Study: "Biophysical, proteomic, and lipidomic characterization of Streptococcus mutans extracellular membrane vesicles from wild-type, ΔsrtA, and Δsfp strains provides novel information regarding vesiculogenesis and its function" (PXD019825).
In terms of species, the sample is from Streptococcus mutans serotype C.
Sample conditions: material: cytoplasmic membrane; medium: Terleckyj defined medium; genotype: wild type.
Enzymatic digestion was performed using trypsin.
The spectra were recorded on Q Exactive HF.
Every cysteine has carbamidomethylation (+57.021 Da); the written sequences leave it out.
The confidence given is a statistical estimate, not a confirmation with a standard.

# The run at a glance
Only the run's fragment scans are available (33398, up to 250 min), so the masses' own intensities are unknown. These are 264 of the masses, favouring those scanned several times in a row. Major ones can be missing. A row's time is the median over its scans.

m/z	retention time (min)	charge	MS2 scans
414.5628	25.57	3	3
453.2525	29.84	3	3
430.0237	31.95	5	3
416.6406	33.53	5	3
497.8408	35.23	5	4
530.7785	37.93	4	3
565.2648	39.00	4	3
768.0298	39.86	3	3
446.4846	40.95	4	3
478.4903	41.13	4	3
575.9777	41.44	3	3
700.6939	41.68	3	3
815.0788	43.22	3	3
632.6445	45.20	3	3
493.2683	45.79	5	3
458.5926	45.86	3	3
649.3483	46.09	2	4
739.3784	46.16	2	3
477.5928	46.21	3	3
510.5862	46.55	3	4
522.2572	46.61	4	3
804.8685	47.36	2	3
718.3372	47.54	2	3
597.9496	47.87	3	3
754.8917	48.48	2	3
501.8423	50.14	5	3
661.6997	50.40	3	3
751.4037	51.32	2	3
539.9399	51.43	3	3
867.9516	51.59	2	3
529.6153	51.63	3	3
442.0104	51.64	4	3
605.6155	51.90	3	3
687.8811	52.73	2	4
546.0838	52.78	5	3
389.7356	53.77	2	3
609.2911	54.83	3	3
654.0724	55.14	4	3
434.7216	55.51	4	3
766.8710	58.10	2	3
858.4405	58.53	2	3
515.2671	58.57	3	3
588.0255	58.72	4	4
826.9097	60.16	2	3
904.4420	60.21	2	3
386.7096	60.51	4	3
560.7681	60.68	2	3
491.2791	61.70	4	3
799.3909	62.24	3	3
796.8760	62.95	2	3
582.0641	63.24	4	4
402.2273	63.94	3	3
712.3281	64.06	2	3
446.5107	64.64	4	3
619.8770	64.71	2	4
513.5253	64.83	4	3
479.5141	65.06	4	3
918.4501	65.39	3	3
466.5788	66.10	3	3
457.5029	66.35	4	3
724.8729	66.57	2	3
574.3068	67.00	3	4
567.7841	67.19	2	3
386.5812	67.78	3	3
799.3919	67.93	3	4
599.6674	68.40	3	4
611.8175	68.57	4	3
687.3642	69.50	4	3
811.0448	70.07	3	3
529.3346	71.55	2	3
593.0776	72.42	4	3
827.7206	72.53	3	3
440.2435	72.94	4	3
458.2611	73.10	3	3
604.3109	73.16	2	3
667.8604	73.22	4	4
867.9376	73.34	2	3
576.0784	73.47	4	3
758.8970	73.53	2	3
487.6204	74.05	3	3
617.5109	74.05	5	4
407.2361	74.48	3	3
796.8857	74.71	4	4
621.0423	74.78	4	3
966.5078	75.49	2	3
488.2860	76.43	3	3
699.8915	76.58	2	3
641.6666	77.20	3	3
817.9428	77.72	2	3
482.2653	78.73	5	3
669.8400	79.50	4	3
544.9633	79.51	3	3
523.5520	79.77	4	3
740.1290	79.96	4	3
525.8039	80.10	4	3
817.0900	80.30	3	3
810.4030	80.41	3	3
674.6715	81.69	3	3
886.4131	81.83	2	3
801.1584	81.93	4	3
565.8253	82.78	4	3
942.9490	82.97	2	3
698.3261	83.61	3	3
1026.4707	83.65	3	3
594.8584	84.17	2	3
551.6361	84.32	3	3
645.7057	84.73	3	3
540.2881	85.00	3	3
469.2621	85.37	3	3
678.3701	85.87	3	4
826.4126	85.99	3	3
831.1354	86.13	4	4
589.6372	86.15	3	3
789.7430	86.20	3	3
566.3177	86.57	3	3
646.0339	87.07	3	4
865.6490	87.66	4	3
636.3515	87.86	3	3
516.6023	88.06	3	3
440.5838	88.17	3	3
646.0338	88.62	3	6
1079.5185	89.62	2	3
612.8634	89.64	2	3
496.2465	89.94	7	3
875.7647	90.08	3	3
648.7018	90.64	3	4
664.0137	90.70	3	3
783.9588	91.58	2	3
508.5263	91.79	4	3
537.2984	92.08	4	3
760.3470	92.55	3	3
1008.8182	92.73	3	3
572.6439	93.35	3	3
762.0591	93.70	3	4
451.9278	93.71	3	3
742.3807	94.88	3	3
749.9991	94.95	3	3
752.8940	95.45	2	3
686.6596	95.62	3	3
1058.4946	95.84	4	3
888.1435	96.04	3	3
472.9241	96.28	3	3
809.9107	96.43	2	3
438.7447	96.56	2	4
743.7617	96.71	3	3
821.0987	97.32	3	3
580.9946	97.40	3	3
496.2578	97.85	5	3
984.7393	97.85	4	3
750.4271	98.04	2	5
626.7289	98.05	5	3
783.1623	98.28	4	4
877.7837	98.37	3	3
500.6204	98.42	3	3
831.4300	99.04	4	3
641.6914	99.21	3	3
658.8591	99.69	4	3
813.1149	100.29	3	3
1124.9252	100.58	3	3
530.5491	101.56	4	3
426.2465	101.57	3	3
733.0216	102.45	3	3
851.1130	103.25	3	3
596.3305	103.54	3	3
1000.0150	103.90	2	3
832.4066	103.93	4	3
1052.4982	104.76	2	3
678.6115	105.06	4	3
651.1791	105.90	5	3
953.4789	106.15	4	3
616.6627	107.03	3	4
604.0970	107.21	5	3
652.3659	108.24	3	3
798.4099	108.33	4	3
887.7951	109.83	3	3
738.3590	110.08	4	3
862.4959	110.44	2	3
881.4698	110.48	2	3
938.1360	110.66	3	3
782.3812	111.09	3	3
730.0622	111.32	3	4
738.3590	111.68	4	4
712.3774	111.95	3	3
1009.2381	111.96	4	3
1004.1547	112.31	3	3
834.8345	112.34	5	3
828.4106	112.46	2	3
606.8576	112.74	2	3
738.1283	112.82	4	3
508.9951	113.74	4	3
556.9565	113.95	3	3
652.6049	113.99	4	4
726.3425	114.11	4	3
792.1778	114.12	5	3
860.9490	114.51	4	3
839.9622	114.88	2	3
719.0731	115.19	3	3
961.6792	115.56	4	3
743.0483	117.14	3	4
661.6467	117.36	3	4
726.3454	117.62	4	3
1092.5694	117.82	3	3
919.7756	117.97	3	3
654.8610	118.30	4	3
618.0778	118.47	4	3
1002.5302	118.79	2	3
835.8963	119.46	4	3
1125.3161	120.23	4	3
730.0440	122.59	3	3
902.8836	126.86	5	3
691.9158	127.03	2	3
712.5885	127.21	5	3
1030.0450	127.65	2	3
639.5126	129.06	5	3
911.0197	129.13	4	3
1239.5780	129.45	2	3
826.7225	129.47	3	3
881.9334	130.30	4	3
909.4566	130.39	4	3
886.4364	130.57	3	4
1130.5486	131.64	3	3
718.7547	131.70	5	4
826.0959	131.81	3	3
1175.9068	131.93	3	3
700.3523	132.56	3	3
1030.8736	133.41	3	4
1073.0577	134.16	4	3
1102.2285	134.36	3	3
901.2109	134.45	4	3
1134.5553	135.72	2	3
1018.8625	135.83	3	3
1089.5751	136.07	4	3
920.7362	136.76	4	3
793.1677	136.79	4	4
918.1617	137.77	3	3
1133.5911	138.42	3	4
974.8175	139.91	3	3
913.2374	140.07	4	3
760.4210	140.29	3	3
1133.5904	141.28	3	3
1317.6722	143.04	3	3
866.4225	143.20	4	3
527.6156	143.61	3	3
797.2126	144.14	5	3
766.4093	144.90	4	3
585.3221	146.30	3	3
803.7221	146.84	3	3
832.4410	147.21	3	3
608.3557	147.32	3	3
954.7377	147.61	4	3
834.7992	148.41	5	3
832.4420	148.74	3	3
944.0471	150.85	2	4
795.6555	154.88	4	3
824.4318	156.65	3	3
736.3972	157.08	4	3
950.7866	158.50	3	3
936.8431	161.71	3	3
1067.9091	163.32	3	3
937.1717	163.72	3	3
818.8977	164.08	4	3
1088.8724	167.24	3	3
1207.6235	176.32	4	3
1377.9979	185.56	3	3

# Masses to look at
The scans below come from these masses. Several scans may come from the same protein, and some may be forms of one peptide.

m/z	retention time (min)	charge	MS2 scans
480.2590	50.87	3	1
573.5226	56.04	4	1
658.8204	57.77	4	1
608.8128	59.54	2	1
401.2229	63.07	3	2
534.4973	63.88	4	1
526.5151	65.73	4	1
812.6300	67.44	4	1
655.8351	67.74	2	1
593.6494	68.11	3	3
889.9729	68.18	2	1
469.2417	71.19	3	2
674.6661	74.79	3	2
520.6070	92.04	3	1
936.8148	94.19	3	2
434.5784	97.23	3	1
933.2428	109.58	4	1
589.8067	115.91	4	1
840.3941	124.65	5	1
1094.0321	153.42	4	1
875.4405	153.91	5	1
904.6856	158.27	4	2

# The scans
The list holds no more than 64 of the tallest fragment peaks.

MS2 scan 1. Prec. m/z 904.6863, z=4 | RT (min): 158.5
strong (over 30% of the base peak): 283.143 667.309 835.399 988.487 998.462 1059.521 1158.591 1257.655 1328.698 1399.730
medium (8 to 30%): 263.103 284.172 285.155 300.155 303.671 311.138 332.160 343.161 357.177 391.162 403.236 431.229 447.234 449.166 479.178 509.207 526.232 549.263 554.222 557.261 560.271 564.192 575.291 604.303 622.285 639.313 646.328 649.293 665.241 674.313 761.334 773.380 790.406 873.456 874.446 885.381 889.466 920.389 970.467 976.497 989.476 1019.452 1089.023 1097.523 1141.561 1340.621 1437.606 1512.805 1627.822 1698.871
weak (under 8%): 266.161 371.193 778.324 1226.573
Labelled peaks: y2 +HK (284.172); y3 +Y (447.234); y4 +Q (575.291); y5 +A (646.328); y7 +NL (873.456); y8 +D (988.487); y9 +A (1059.521); y10 +V (1158.591); y11 +V (1257.655); y12 +A (1328.698); y13 +A (1399.730); y14 +L (1512.805); y15 +D (1627.822); y16 +A (1698.871); y20^2+ (1089.023); b2 +YF (311.138); b5 +GGE (554.222); b6 +I (667.309); b8 +PA (835.399); b9 +Y (998.462); b10 +V (1097.523); b11 +E (1226.573); b12 +N (1340.621); y2-18 (266.161); y8-18 (970.467); y10-17 (1141.561); b6-18 (649.293); a2 (283.143); a5 (526.232); a6 (639.313); DF internal (263.103); GEI internal (300.155); PAY internal (332.160); VEN internal (343.161); GGEI internal (357.177); ADLA internal (371.193); FGGE internal (391.162); PAYV internal (431.229); DFDA internal (449.166); TDFD internal (479.178); PAYVE internal (560.271); PAYVEN internal (674.313)
Call: YFGGEIPAYVENVTDFDADLAAVVADNLAQYHK
Probability: 99%
Alternatives: nothing close
Source protein: Methionine--tRNA ligase (metS, Q8DSW8)

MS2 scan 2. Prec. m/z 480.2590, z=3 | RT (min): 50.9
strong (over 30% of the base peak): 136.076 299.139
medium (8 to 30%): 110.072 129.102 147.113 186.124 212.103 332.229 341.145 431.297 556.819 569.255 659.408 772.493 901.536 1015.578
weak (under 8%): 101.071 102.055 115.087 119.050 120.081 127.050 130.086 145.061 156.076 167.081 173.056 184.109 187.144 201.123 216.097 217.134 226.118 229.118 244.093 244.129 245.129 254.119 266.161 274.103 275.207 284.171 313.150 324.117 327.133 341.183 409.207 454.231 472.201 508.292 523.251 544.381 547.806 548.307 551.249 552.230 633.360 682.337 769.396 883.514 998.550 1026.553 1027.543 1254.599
Labelled peaks: y1 +K (147.113); y2 +K (275.207); y3 +G (332.229); y4 +V (431.297); y5 +L (544.381); y6 +D (659.408); y7 +L (772.493); y8 +E (901.536); y9 +N (1015.578); y9^2+ (508.292); y10^2+ +P (556.819); b2 +YY (327.133); y1-18 (129.102); y1-17 (130.086); y9-17 (998.550); y10-17^2+ (548.307); a2 (299.139); PN-28 internal (184.109); GK internal (186.124); LD-28 internal (201.123); PN internal (212.103); NE-28 internal (216.097); LD internal (229.118); NE internal (244.093); PNE internal (341.145); PNEL internal (454.231); NELD internal (472.201); PNELD internal (569.255); PNELDL internal (682.337); immonium E (102.055); immonium Y (136.076)
Call: YYPNELDLVGKK
Probability: 99%
Alternatives: nothing close
Source protein: Methionine--tRNA ligase (metS, Q8DSW8)

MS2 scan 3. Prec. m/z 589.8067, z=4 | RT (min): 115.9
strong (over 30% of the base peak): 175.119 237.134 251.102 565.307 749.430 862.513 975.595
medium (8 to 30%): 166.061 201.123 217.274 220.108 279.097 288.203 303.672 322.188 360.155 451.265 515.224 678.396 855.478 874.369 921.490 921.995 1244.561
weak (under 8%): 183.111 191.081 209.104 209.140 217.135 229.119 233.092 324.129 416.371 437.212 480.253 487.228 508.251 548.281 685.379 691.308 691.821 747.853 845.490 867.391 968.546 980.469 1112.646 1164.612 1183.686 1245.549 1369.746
Labelled peaks: y1 +R (175.119); y2 +L (288.203); y3 +Y (451.265); y4 +N (565.307); y5 +L (678.396); y6 +A (749.430); y7 +L (862.513); y8 +L (975.595); y9 +H (1112.646); y10 +A (1183.686); y12 +AD (1369.746); y12^2+ (685.379); y16^2+ (921.490); b2 +DY (279.097); b4 +VH (515.224); b7 +PFD (874.369); b11 (1244.561); b12^2+ +H (691.308); b13^2+ +L (747.853); y4-17 (548.281); y7-17 (845.490); b3-18 (360.155); a2 (251.102); a4 (487.228); DL-28 internal (201.123); AH internal (209.104); VH-28 internal (209.140); DL internal (229.119); VH internal (237.134); AHL internal (322.188); DAH internal (324.129); DAHL internal (437.212); y16^2+ 13C (921.995)
Call: DYVHPFDLADAHLLALNYLR
Probability: 99%
Alternatives: nothing close
Source protein: UDP-glucose 4-epimerase (galE, P96995)

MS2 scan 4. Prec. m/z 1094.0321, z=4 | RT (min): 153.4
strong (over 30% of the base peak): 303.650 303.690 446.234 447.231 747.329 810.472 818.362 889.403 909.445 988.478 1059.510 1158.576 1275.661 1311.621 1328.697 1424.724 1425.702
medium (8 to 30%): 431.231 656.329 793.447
Relative to scan 1, this peptide measures about 757.38 Da heavier. Recurring here: scan 1's y3, y8, y9, y10 and y12. Shifted by that mass: scan 1's b5 to 1311.621 (b12 here), b6 to 1424.724 (b13 here).
Labelled peaks: y3 +YHK (447.231); y8 (988.478); y9 +A (1059.510); y10 +V (1158.576); y12 +AV (1328.697); b12 (1311.621); b12^2+ (656.329); b13 +I (1424.724)
Call: TVAMINKYFGGEIPAYVENVTDFDADLAAVVADNLAQYHK
Probability: 60%
Alternatives: nothing close
Source protein: Methionine--tRNA ligase (metS, Q8DSW8), if the peptide is right

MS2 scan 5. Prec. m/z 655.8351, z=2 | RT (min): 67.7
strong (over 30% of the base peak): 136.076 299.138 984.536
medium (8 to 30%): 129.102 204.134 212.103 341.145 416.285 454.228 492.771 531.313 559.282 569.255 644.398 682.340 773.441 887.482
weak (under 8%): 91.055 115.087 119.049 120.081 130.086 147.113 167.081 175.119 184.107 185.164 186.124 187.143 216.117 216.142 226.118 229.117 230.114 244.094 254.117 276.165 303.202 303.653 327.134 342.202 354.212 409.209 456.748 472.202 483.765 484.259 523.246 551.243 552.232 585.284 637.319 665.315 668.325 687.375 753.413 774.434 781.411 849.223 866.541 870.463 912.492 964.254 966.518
Relative to scan 2, this peptide measures about 128.10 Da lighter. The peaks in common include scan 2's b2 and y1. Moved by the same mass: scan 2's y3 to 204.134 (y2 here), y4 to 303.202 (y3 here), y5 to 416.285 (y4 here), y6 to 531.313 (y5 here), y7 to 644.398 (y6 here).
Labelled peaks: y1 +K (147.113); y2 +G (204.134); y3 +V (303.202); y4 +L (416.285); y5 +D (531.313); y6 +L (644.398); y7 +E (773.441); y8 +N (887.482); y9 +P (984.536); y9^2+ (492.771); b2 +YY (327.134); y1-18 (129.102); y1-17 (130.086); y2-18 (186.124); y8-17 (870.463); y9-18 (966.518); y9-18^2+ (483.765); y9-17^2+ (484.259); a2 (299.138); PN-28 internal (184.107); PN internal (212.103); LD internal (229.117); NE internal (244.094); PNE internal (341.145); LDL internal (342.202); PNEL internal (454.228); NELD internal (472.202); PNELD internal (569.255); PNELDL internal (682.340); immonium Y (136.076)
Call: YYPNELDLVGK
Probability: 99%
Alternatives: nothing close
Source protein: Methionine--tRNA ligase (metS, Q8DSW8)

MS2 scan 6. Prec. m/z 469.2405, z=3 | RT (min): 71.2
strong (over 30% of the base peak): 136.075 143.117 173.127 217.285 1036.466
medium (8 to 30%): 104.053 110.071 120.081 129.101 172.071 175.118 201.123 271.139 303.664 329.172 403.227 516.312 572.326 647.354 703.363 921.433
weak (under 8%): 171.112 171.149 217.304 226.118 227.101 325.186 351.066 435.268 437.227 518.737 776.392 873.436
Labelled peaks: y1 +R (175.118); y3 +VE (403.227); y4 +L (516.312); y5 +M (647.354); y6 +E (776.392); y7 +P (873.436); y7^2+ (437.227); b2 +GN (172.071); b3 +V (271.139); immonium M (104.053); immonium Y (136.075)
Call: GNVVYPEMLVER
Probability: 90%
Alternatives: nothing close
Source protein: Methionine--tRNA ligase (metS, Q8DSW8)

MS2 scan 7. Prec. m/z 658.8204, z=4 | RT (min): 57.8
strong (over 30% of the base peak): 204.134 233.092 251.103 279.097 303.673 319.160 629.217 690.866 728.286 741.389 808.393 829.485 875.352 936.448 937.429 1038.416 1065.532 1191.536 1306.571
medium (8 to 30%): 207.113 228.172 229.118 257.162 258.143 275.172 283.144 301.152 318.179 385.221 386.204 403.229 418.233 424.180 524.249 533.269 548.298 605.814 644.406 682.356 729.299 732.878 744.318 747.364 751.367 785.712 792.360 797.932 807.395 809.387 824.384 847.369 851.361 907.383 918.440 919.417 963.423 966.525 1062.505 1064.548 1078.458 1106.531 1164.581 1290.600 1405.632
Labelled peaks: y2 +QK (275.172); y3 +Q (403.229); y5 +KI (644.406); y7 +GQ (829.485); y9^2+ +EH (548.298); y10^2+ +D (605.814); y12^2+ +GL (690.866); y13^2+ +T (741.389); y14^2+ +L (797.932); b5 (629.217); b6 +V (728.286); b7 +F (875.352); b8 +Y (1038.416); y2-18 (257.162); y2-17 (258.143); y3-18 (385.221); y3-17 (386.204); y12-17^2+ (682.356); y13-17^2+ (732.878); b12-17 (1405.632); b19-18^2+ (1106.531)
Call: MMNHDVFYLTGLDEHGQKIQQK
Probability: 99%
Alternatives: nothing close
Source protein: Methionine--tRNA ligase (metS, Q8DSW8)

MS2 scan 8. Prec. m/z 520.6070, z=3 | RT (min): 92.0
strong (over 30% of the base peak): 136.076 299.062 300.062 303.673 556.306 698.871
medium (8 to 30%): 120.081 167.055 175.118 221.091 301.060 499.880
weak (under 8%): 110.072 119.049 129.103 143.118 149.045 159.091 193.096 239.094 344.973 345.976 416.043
Labelled peaks: y1 +R (175.118); y8^2+ (556.306); y11^2+ +GLD (698.871); b2 +YG (221.091); a2 (193.096); immonium Y (136.076)
Call: YGLDPLRYYLMR
Probability: 90%
Alternatives: nothing close
Source protein: Methionine--tRNA ligase (metS, Q8DSW8)

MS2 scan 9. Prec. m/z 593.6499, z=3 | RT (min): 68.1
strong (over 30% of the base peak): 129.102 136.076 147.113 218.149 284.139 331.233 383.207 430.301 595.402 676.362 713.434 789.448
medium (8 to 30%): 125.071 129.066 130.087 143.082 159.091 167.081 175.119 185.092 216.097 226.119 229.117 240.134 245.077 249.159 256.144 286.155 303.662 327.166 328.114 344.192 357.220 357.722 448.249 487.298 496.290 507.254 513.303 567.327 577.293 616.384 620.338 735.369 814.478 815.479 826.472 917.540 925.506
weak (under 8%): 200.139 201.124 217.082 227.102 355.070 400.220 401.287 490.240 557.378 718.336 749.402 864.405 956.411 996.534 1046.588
Labelled peaks: y1 +K (147.113); y2 +A (218.149); y3 +L (331.233); y4 +V (430.301); y5 +W (616.384); y6 +P (713.434); y6^2+ (357.220); y7 +T (814.478); b2 +TN (216.097); b3 +K (344.192); b4 +Y (507.254); b5 +I (620.338); b6 +D (735.369); b7 +E (864.405); y1-18 (129.102); y1-17 (130.087); y2-18 (200.139); y2-17 (201.124); b3-17 (327.166); b6-17 (718.336); PWV internal (383.207); PWVL internal (496.290); PWVLA internal (567.327); immonium Y (136.076); immonium W (159.091)
Call: TNKYIDETTPWVLAK
Probability: 99%
Alternatives: nothing close
Source protein: Methionine--tRNA ligase (metS, Q8DSW8)

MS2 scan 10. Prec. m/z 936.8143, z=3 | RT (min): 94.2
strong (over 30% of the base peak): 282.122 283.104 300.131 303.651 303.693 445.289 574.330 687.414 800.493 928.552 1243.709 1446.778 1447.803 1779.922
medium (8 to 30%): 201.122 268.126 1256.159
Labelled peaks: y4 (445.289); y5 +E (574.330); y6 +L (687.414); y7 +I (800.493); y8 +Q (928.552); y13 (1446.778); b3 +QGN (300.131); b3-18 (282.122); b3-17 (283.104)
Call: QGNPSTAFNLGSSTGFSNLQILEAARK
Probability: 90%
Alternatives: nothing close
Source protein: UDP-glucose 4-epimerase (galE, P96995)

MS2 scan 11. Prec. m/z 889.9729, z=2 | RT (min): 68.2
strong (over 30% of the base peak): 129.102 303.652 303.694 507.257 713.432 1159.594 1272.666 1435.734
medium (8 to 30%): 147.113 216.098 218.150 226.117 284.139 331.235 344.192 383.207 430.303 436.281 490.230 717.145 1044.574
The same neutral mass as scan 9, at another charge and at about the same time. Recurring here: that scan's b2, b3, b4, y1, y2, y3, y4 and y6.
Labelled peaks: y1 +K (147.113); y2 +A (218.150); y3 +L (331.235); y4 +V (430.303); y6 +PW (713.432); y9 +ETT (1044.574); y10 +D (1159.594); y11 +I (1272.666); y12 +Y (1435.734); b2 +TN (216.098); b3 +K (344.192); b4 +Y (507.257); y1-18 (129.102); b4-17 (490.230); PW internal (284.139); PWV internal (383.207)
Call: TNKYIDETTPWVLAK
Probability: 99%
Alternatives: nothing close
Source protein: Methionine--tRNA ligase (metS, Q8DSW8)

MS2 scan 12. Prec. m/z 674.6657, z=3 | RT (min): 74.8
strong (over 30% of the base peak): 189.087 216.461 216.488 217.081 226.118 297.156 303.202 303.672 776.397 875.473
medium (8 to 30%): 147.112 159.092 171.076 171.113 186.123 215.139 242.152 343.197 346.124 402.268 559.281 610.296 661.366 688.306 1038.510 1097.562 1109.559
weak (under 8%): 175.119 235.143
Labelled peaks: y1 +K (147.112); y3 +GV (303.202); y4 +V (402.268); y7 +GMA (661.366); y8 +D (776.397); y9 +V (875.473); y10 +Y (1038.510); y11 +A (1109.559); b2 +SE (217.081); b3 +E (346.124); b7 (688.306); a2 (189.087); GI internal (171.113); IT internal (215.139); PQ internal (226.118); PQA internal (297.156); AGIT internal (343.197); PQAYV internal (559.281)
Call: SEEAGITPQAYVDGMAVGVK
Probability: 99%
Alternatives: nothing close
Source protein: Methionine--tRNA ligase (metS, Q8DSW8)

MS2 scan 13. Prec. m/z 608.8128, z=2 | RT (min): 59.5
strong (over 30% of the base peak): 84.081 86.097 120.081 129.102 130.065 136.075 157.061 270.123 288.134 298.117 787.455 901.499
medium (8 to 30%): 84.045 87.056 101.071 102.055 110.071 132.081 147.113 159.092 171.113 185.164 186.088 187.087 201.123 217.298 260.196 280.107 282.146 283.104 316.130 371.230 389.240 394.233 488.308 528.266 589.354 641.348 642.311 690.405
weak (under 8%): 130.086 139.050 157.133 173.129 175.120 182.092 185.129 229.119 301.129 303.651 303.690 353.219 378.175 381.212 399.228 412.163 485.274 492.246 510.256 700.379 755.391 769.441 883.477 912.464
Labelled peaks: y1 +K (147.113); y2 +L (260.196); y3 +E (389.240); y4 +V (488.308); y5 +T (589.354); y6 +T (690.405); y7 +P (787.455); y7^2+ (394.233); y8 +N (901.499); b2 +EW (316.130); y1-18 (129.102); y1-17 (130.086); y3-18 (371.230); y7-18 (769.441); y8-18 (883.477); b2-18 (298.117); b3-18 (412.163); a1 (102.055); a2 (288.134); TV-28 internal (173.129); TV internal (201.123); VE internal (229.119); WN internal (301.129); PTTVE internal (528.266); PTTVEL internal (641.348); immonium E-18 (84.045); immonium K-17 (84.081); immonium L/I (86.097); immonium N (87.056); immonium W (159.092)
Call: EWNPTTVELK
Probability: 99%
Alternatives: nothing close
Source protein: Methionine--tRNA ligase (metS, Q8DSW8)

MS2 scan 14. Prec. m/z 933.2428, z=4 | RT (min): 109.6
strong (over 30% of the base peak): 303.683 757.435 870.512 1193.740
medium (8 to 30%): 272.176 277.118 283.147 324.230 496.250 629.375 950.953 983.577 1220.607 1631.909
Labelled peaks: y6 (629.375); y7 +Q (757.435); y8 +L (870.512); y11 +PII (1193.740); a2 (283.147); LLP internal (324.230)
Call: YFNVAGAKPDGSIGEDHSPETHLLPIILQVAQGVR at M+1
Probability: 55%
Alternatives: nothing close
Source protein: UDP-glucose 4-epimerase (galE, P96995), if the peptide is right

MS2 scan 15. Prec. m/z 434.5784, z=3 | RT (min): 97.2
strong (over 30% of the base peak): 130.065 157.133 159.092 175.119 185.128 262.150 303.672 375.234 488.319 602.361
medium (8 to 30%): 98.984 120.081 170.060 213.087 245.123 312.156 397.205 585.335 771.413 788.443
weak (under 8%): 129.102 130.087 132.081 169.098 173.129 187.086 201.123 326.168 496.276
Labelled peaks: y1 +R (175.119); y2 +S (262.150); y3 +I (375.234); y4 +I (488.319); y5 +N (602.361); y6 +W (788.443); b2 +AL (185.128); y2-17 (245.123); y5-17 (585.335); y6-17 (771.413); b4-18 (397.205); b5-18 (496.276); a2 (157.133); TV-28 internal (173.129); TV internal (201.123); immonium W (159.092)
Call: ALETVWNIISR
Probability: 99%
Alternatives: nothing close
Source protein: Methionine--tRNA ligase (metS, Q8DSW8)

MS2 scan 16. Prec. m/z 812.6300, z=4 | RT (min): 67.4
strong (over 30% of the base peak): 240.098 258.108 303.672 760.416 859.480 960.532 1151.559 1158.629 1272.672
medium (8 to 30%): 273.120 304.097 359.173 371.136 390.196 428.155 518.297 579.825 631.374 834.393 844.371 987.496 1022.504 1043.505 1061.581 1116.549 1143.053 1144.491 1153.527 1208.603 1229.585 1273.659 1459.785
Labelled peaks: y3 +NEK (390.196); y4 +K (518.297); y5 +L (631.374); y6 +E (760.416); y7 +V (859.480); y8 +T (960.532); y9 +T (1061.581); y10 +P (1158.629); y10^2+ (579.825); y11 +N (1272.672); y16^2+ (987.496); y19^2+ +AQE (1151.559); b2 +EQ (258.108); b20^2+ (1144.491); y17-17^2+ (1043.505); y19-17^2+ (1143.053); b2-18 (240.098); b3-18 (371.136); b4-18 (428.155); NSA internal (273.120); MGD internal (304.097)
Call: EQMGDNSAIAQEEEKEWNPTTVELKNEK
Probability: 90%
Alternatives: nothing close
Source protein: Methionine--tRNA ligase (metS, Q8DSW8)

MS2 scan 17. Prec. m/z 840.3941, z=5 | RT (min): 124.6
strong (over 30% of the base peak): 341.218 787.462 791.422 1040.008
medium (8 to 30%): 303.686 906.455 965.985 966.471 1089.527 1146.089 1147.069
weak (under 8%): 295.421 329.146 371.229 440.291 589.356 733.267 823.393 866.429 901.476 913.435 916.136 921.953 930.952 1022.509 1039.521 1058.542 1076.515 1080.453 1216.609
Labelled peaks: y5 (589.356); y7 +PT (787.462); y10 +EWN (1216.609); y14^2+ (866.429); y15^2+ +Q(+0.98) (930.952); y16^2+ +A (966.471); y18^2+ +AI (1058.542); b6 (733.267); b9 +IAY (1080.453); y3-18 (371.229); y15-18^2+ (921.953)
Call: LDMDEEIAYIKEQMGDNSAIAQ(+0.98)EEEKEWNPTTVELK
Probability: 35%
Alternatives: LDMDEEIAYIKEQMGDNSAIAQEEEKEWNPTTVELK at M+1 30%; LDMDEEIAYIKEQMGDN(+0.98)SAIAQEEEKEWNPTTVELK 10%; LDMDEEIAYIKEQMGDNSAIAQEEEKEWN(+0.98)PTTVELK 5%
Source protein: Methionine--tRNA ligase (metS, Q8DSW8), if the peptide is right

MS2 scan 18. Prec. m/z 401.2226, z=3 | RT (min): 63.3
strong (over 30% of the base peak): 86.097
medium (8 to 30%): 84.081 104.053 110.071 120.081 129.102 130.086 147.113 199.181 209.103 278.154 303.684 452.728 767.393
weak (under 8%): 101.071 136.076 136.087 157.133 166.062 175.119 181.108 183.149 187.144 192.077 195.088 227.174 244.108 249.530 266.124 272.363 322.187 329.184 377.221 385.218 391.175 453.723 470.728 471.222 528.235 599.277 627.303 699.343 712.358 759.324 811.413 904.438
Labelled peaks: y1 +K (147.113); y2 +M (278.154); y3 +V (377.221); y6 +GWF (767.393); y7 +H (904.438); y7^2+ (452.728); b2 +LI (227.174); y1-18 (129.102); y1-17 (130.086); a2 (199.181); AH-28 internal (181.108); HG internal (195.088); AH internal (209.103); GW internal (244.108); AHG internal (266.124); IAH internal (322.187); GWF internal (391.175); HGWF internal (528.235); immonium K-17 (84.081); immonium L/I (86.097); immonium M (104.053); immonium H (110.071); immonium F (120.081)
Call: LIAHGWFVMK
Probability: 99%
Alternatives: nothing close
Source protein: Methionine--tRNA ligase (metS, Q8DSW8)

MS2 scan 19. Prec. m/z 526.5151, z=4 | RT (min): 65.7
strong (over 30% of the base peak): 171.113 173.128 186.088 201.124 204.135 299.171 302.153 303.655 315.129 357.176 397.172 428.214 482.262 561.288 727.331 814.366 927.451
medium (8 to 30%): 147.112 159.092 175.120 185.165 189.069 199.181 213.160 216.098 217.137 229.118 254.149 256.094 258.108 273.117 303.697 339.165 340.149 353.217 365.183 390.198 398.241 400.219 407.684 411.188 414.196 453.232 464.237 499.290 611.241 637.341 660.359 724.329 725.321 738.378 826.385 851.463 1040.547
Labelled peaks: y1 +K (147.112); y2 +G (204.135); y4 +AD (390.198); y7 +AEH (727.331); y8 +S (814.366); y8^2+ (407.684); y9 +L (927.451); y9^2+ (464.237); y10 +I (1040.547); b5 (561.288); b6 +V (660.359); SQG internal (273.117); MGL internal (302.153)
Call: KMMGLVSQGMILSAEHADGK
Probability: 90%
Alternatives: nothing close
Source protein: Methionine--tRNA ligase (metS, Q8DSW8)

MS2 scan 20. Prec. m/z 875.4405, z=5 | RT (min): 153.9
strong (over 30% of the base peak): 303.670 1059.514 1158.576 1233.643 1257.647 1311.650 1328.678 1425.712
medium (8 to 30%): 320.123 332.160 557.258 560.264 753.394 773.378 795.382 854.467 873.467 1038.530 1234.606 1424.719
Compared with scan 1, the neutral mass is about 757.45 Da heavier. The peaks in common include that scan's y7, y9, y10, y11 and y12. Moved by the same mass: scan 1's b5 to 1311.650 (b12 here).
Labelled peaks: y7 (873.467); y9 +AD (1059.514); y10 +V (1158.576); y11 +V (1257.647); y12 +A (1328.678); b12 (1311.650); b13 +I (1424.719); PAY internal (332.160); PAYVE internal (560.264); b13 13C (1425.712)
Call: TVAMINKYFGGEIPAYVENVTDFDADLAAVVADNLAQYHK
Probability: 60%
Alternatives: nothing close
Source protein: Methionine--tRNA ligase (metS, Q8DSW8), if the peptide is right

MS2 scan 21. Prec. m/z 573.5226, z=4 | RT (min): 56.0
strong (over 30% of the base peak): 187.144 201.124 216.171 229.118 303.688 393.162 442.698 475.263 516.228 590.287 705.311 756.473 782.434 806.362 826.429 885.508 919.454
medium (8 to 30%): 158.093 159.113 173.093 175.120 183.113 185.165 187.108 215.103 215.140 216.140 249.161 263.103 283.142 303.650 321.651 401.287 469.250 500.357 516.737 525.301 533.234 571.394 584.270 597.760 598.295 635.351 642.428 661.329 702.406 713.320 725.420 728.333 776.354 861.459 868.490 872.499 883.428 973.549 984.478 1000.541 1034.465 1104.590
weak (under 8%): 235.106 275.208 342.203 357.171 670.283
Labelled peaks: y4 (469.250); y5 +E (598.295); y6 +D (713.320); y6^2+ (357.171); y8 +GL (883.428); y9 +T (984.478); b4 (533.234); b5 +H (670.283); b6^2+ +D (393.162); b7^2+ +V (442.698); b8^2+ +F (516.228); b9^2+ +Y (597.760)
Call: RMMNHDVFYLTGLDEHGQK
Probability: 99%
Alternatives: nothing close
Source protein: Methionine--tRNA ligase (metS, Q8DSW8)
Likely co-fragmented peptide: FDENAAVIIR (2+), giving y1 (175.120); b2 (263.103); y3 (401.287); y4 (500.357); y5 (571.394); y6 (642.428); y7 (756.473); y9 (1000.541)

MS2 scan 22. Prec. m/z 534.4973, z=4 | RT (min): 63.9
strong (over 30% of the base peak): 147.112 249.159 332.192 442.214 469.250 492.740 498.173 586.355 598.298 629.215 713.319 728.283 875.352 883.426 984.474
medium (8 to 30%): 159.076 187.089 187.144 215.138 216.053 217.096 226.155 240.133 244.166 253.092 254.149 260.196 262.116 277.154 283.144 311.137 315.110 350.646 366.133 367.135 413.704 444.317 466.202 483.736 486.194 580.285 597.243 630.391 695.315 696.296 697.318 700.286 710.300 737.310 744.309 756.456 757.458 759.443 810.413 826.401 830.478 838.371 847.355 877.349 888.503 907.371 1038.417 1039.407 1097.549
Relative to scan 21, this peptide measures about 156.10 Da lighter. Recurring here: that scan's y4, y5, y6, y8 and y9. Shifted by that mass, divided by the ion's charge: scan 21's b6^2+ to 315.110 (b5^2+ here).
Labelled peaks: y1 +K (147.112); y3 +GQ (332.192); y4 +H (469.250); y5 +E (598.298); y6 +D (713.319); y7 +L (826.401); y7^2+ (413.704); y8 +G (883.426); y8^2+ (442.214); y9 +T (984.474); y9^2+ (492.740); y10 +L (1097.549); b5 (629.215); b5^2+ (315.110); b6 +V (728.283); b7 +F (875.352); b8 +Y (1038.417); y5-18 (580.285); y6-18 (695.315); y6-17 (696.296); y9-18^2+ (483.736); a6 (700.286); a7 (847.355); TG internal (159.076); LT-28 internal (187.144); LT internal (215.138); YL-28 internal (249.159); HD internal (253.092); YL internal (277.154); FY-28 internal (283.144); FY internal (311.137); NHD internal (367.135); NHDV internal (466.202); MNHD internal (498.173)
Call: MMNHDVFYLTGLDEHGQK
Probability: 99%
Alternatives: nothing close
Source protein: Methionine--tRNA ligase (metS, Q8DSW8)

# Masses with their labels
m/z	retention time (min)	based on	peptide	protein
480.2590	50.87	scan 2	YYPNELDLVGKK	metS
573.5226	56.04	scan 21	RMMNHDVFYLTGLDEHGQK	metS
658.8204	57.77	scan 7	MMNHDVFYLTGLDEHGQKIQQK	metS
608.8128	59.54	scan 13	EWNPTTVELK	metS
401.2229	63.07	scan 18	LIAHGWFVMK	metS
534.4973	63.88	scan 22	MMNHDVFYLTGLDEHGQK	metS
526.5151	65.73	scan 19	KMMGLVSQGMILSAEHADGK	metS
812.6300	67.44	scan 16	EQMGDNSAIAQEEEKEWNPTTVELKNEK	metS
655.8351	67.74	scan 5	YYPNELDLVGK	metS
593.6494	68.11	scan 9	TNKYIDETTPWVLAK	metS
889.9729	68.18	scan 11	TNKYIDETTPWVLAK	metS
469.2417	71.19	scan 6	GNVVYPEMLVER	metS
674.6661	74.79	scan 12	SEEAGITPQAYVDGMAVGVK	metS
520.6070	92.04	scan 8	YGLDPLRYYLMR	metS
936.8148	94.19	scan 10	QGNPSTAFNLGSSTGFSNLQILEAARK	galE
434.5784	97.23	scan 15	ALETVWNIISR	metS
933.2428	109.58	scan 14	YFNVAGAKPDGSIGEDHSPETHLLPIILQVAQGVR at M+1 (uncertain)	galE, if the peptide is right
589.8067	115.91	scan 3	DYVHPFDLADAHLLALNYLR	galE
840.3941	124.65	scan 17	LDMDEEIAYIKEQMGDNSAIAQ(+0.98)EEEKEWNPTTVELK (only a guess)	metS, if the peptide is right
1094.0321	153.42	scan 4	TVAMINKYFGGEIPAYVENVTDFDADLAAVVADNLAQYHK (uncertain)	metS, if the peptide is right
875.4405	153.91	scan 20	TVAMINKYFGGEIPAYVENVTDFDADLAAVVADNLAQYHK (uncertain)	metS, if the peptide is right
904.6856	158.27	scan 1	YFGGEIPAYVENVTDFDADLAAVVADNLAQYHK	metS

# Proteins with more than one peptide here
- Scans 1, 2, 5, 6, 7, 8, 9, 11, 12, 13, 15, 16, 18, 19, 21 and 22: 15 peptides of Methionine--tRNA ligase (metS, Q8DSW8). These scans cover residues 39-81, 298-307, 316-339, 380-412, 422-447, 532-559, 611-622 and 633-652 of its 669 residues. Scans 4, 17 and 20 may belong here too.
- Scans 3 and 10: 2 peptides of UDP-glucose 4-epimerase (galE, P96995). These scans cover residues 224-270 of its 333 residues. Scan 14 may belong here too.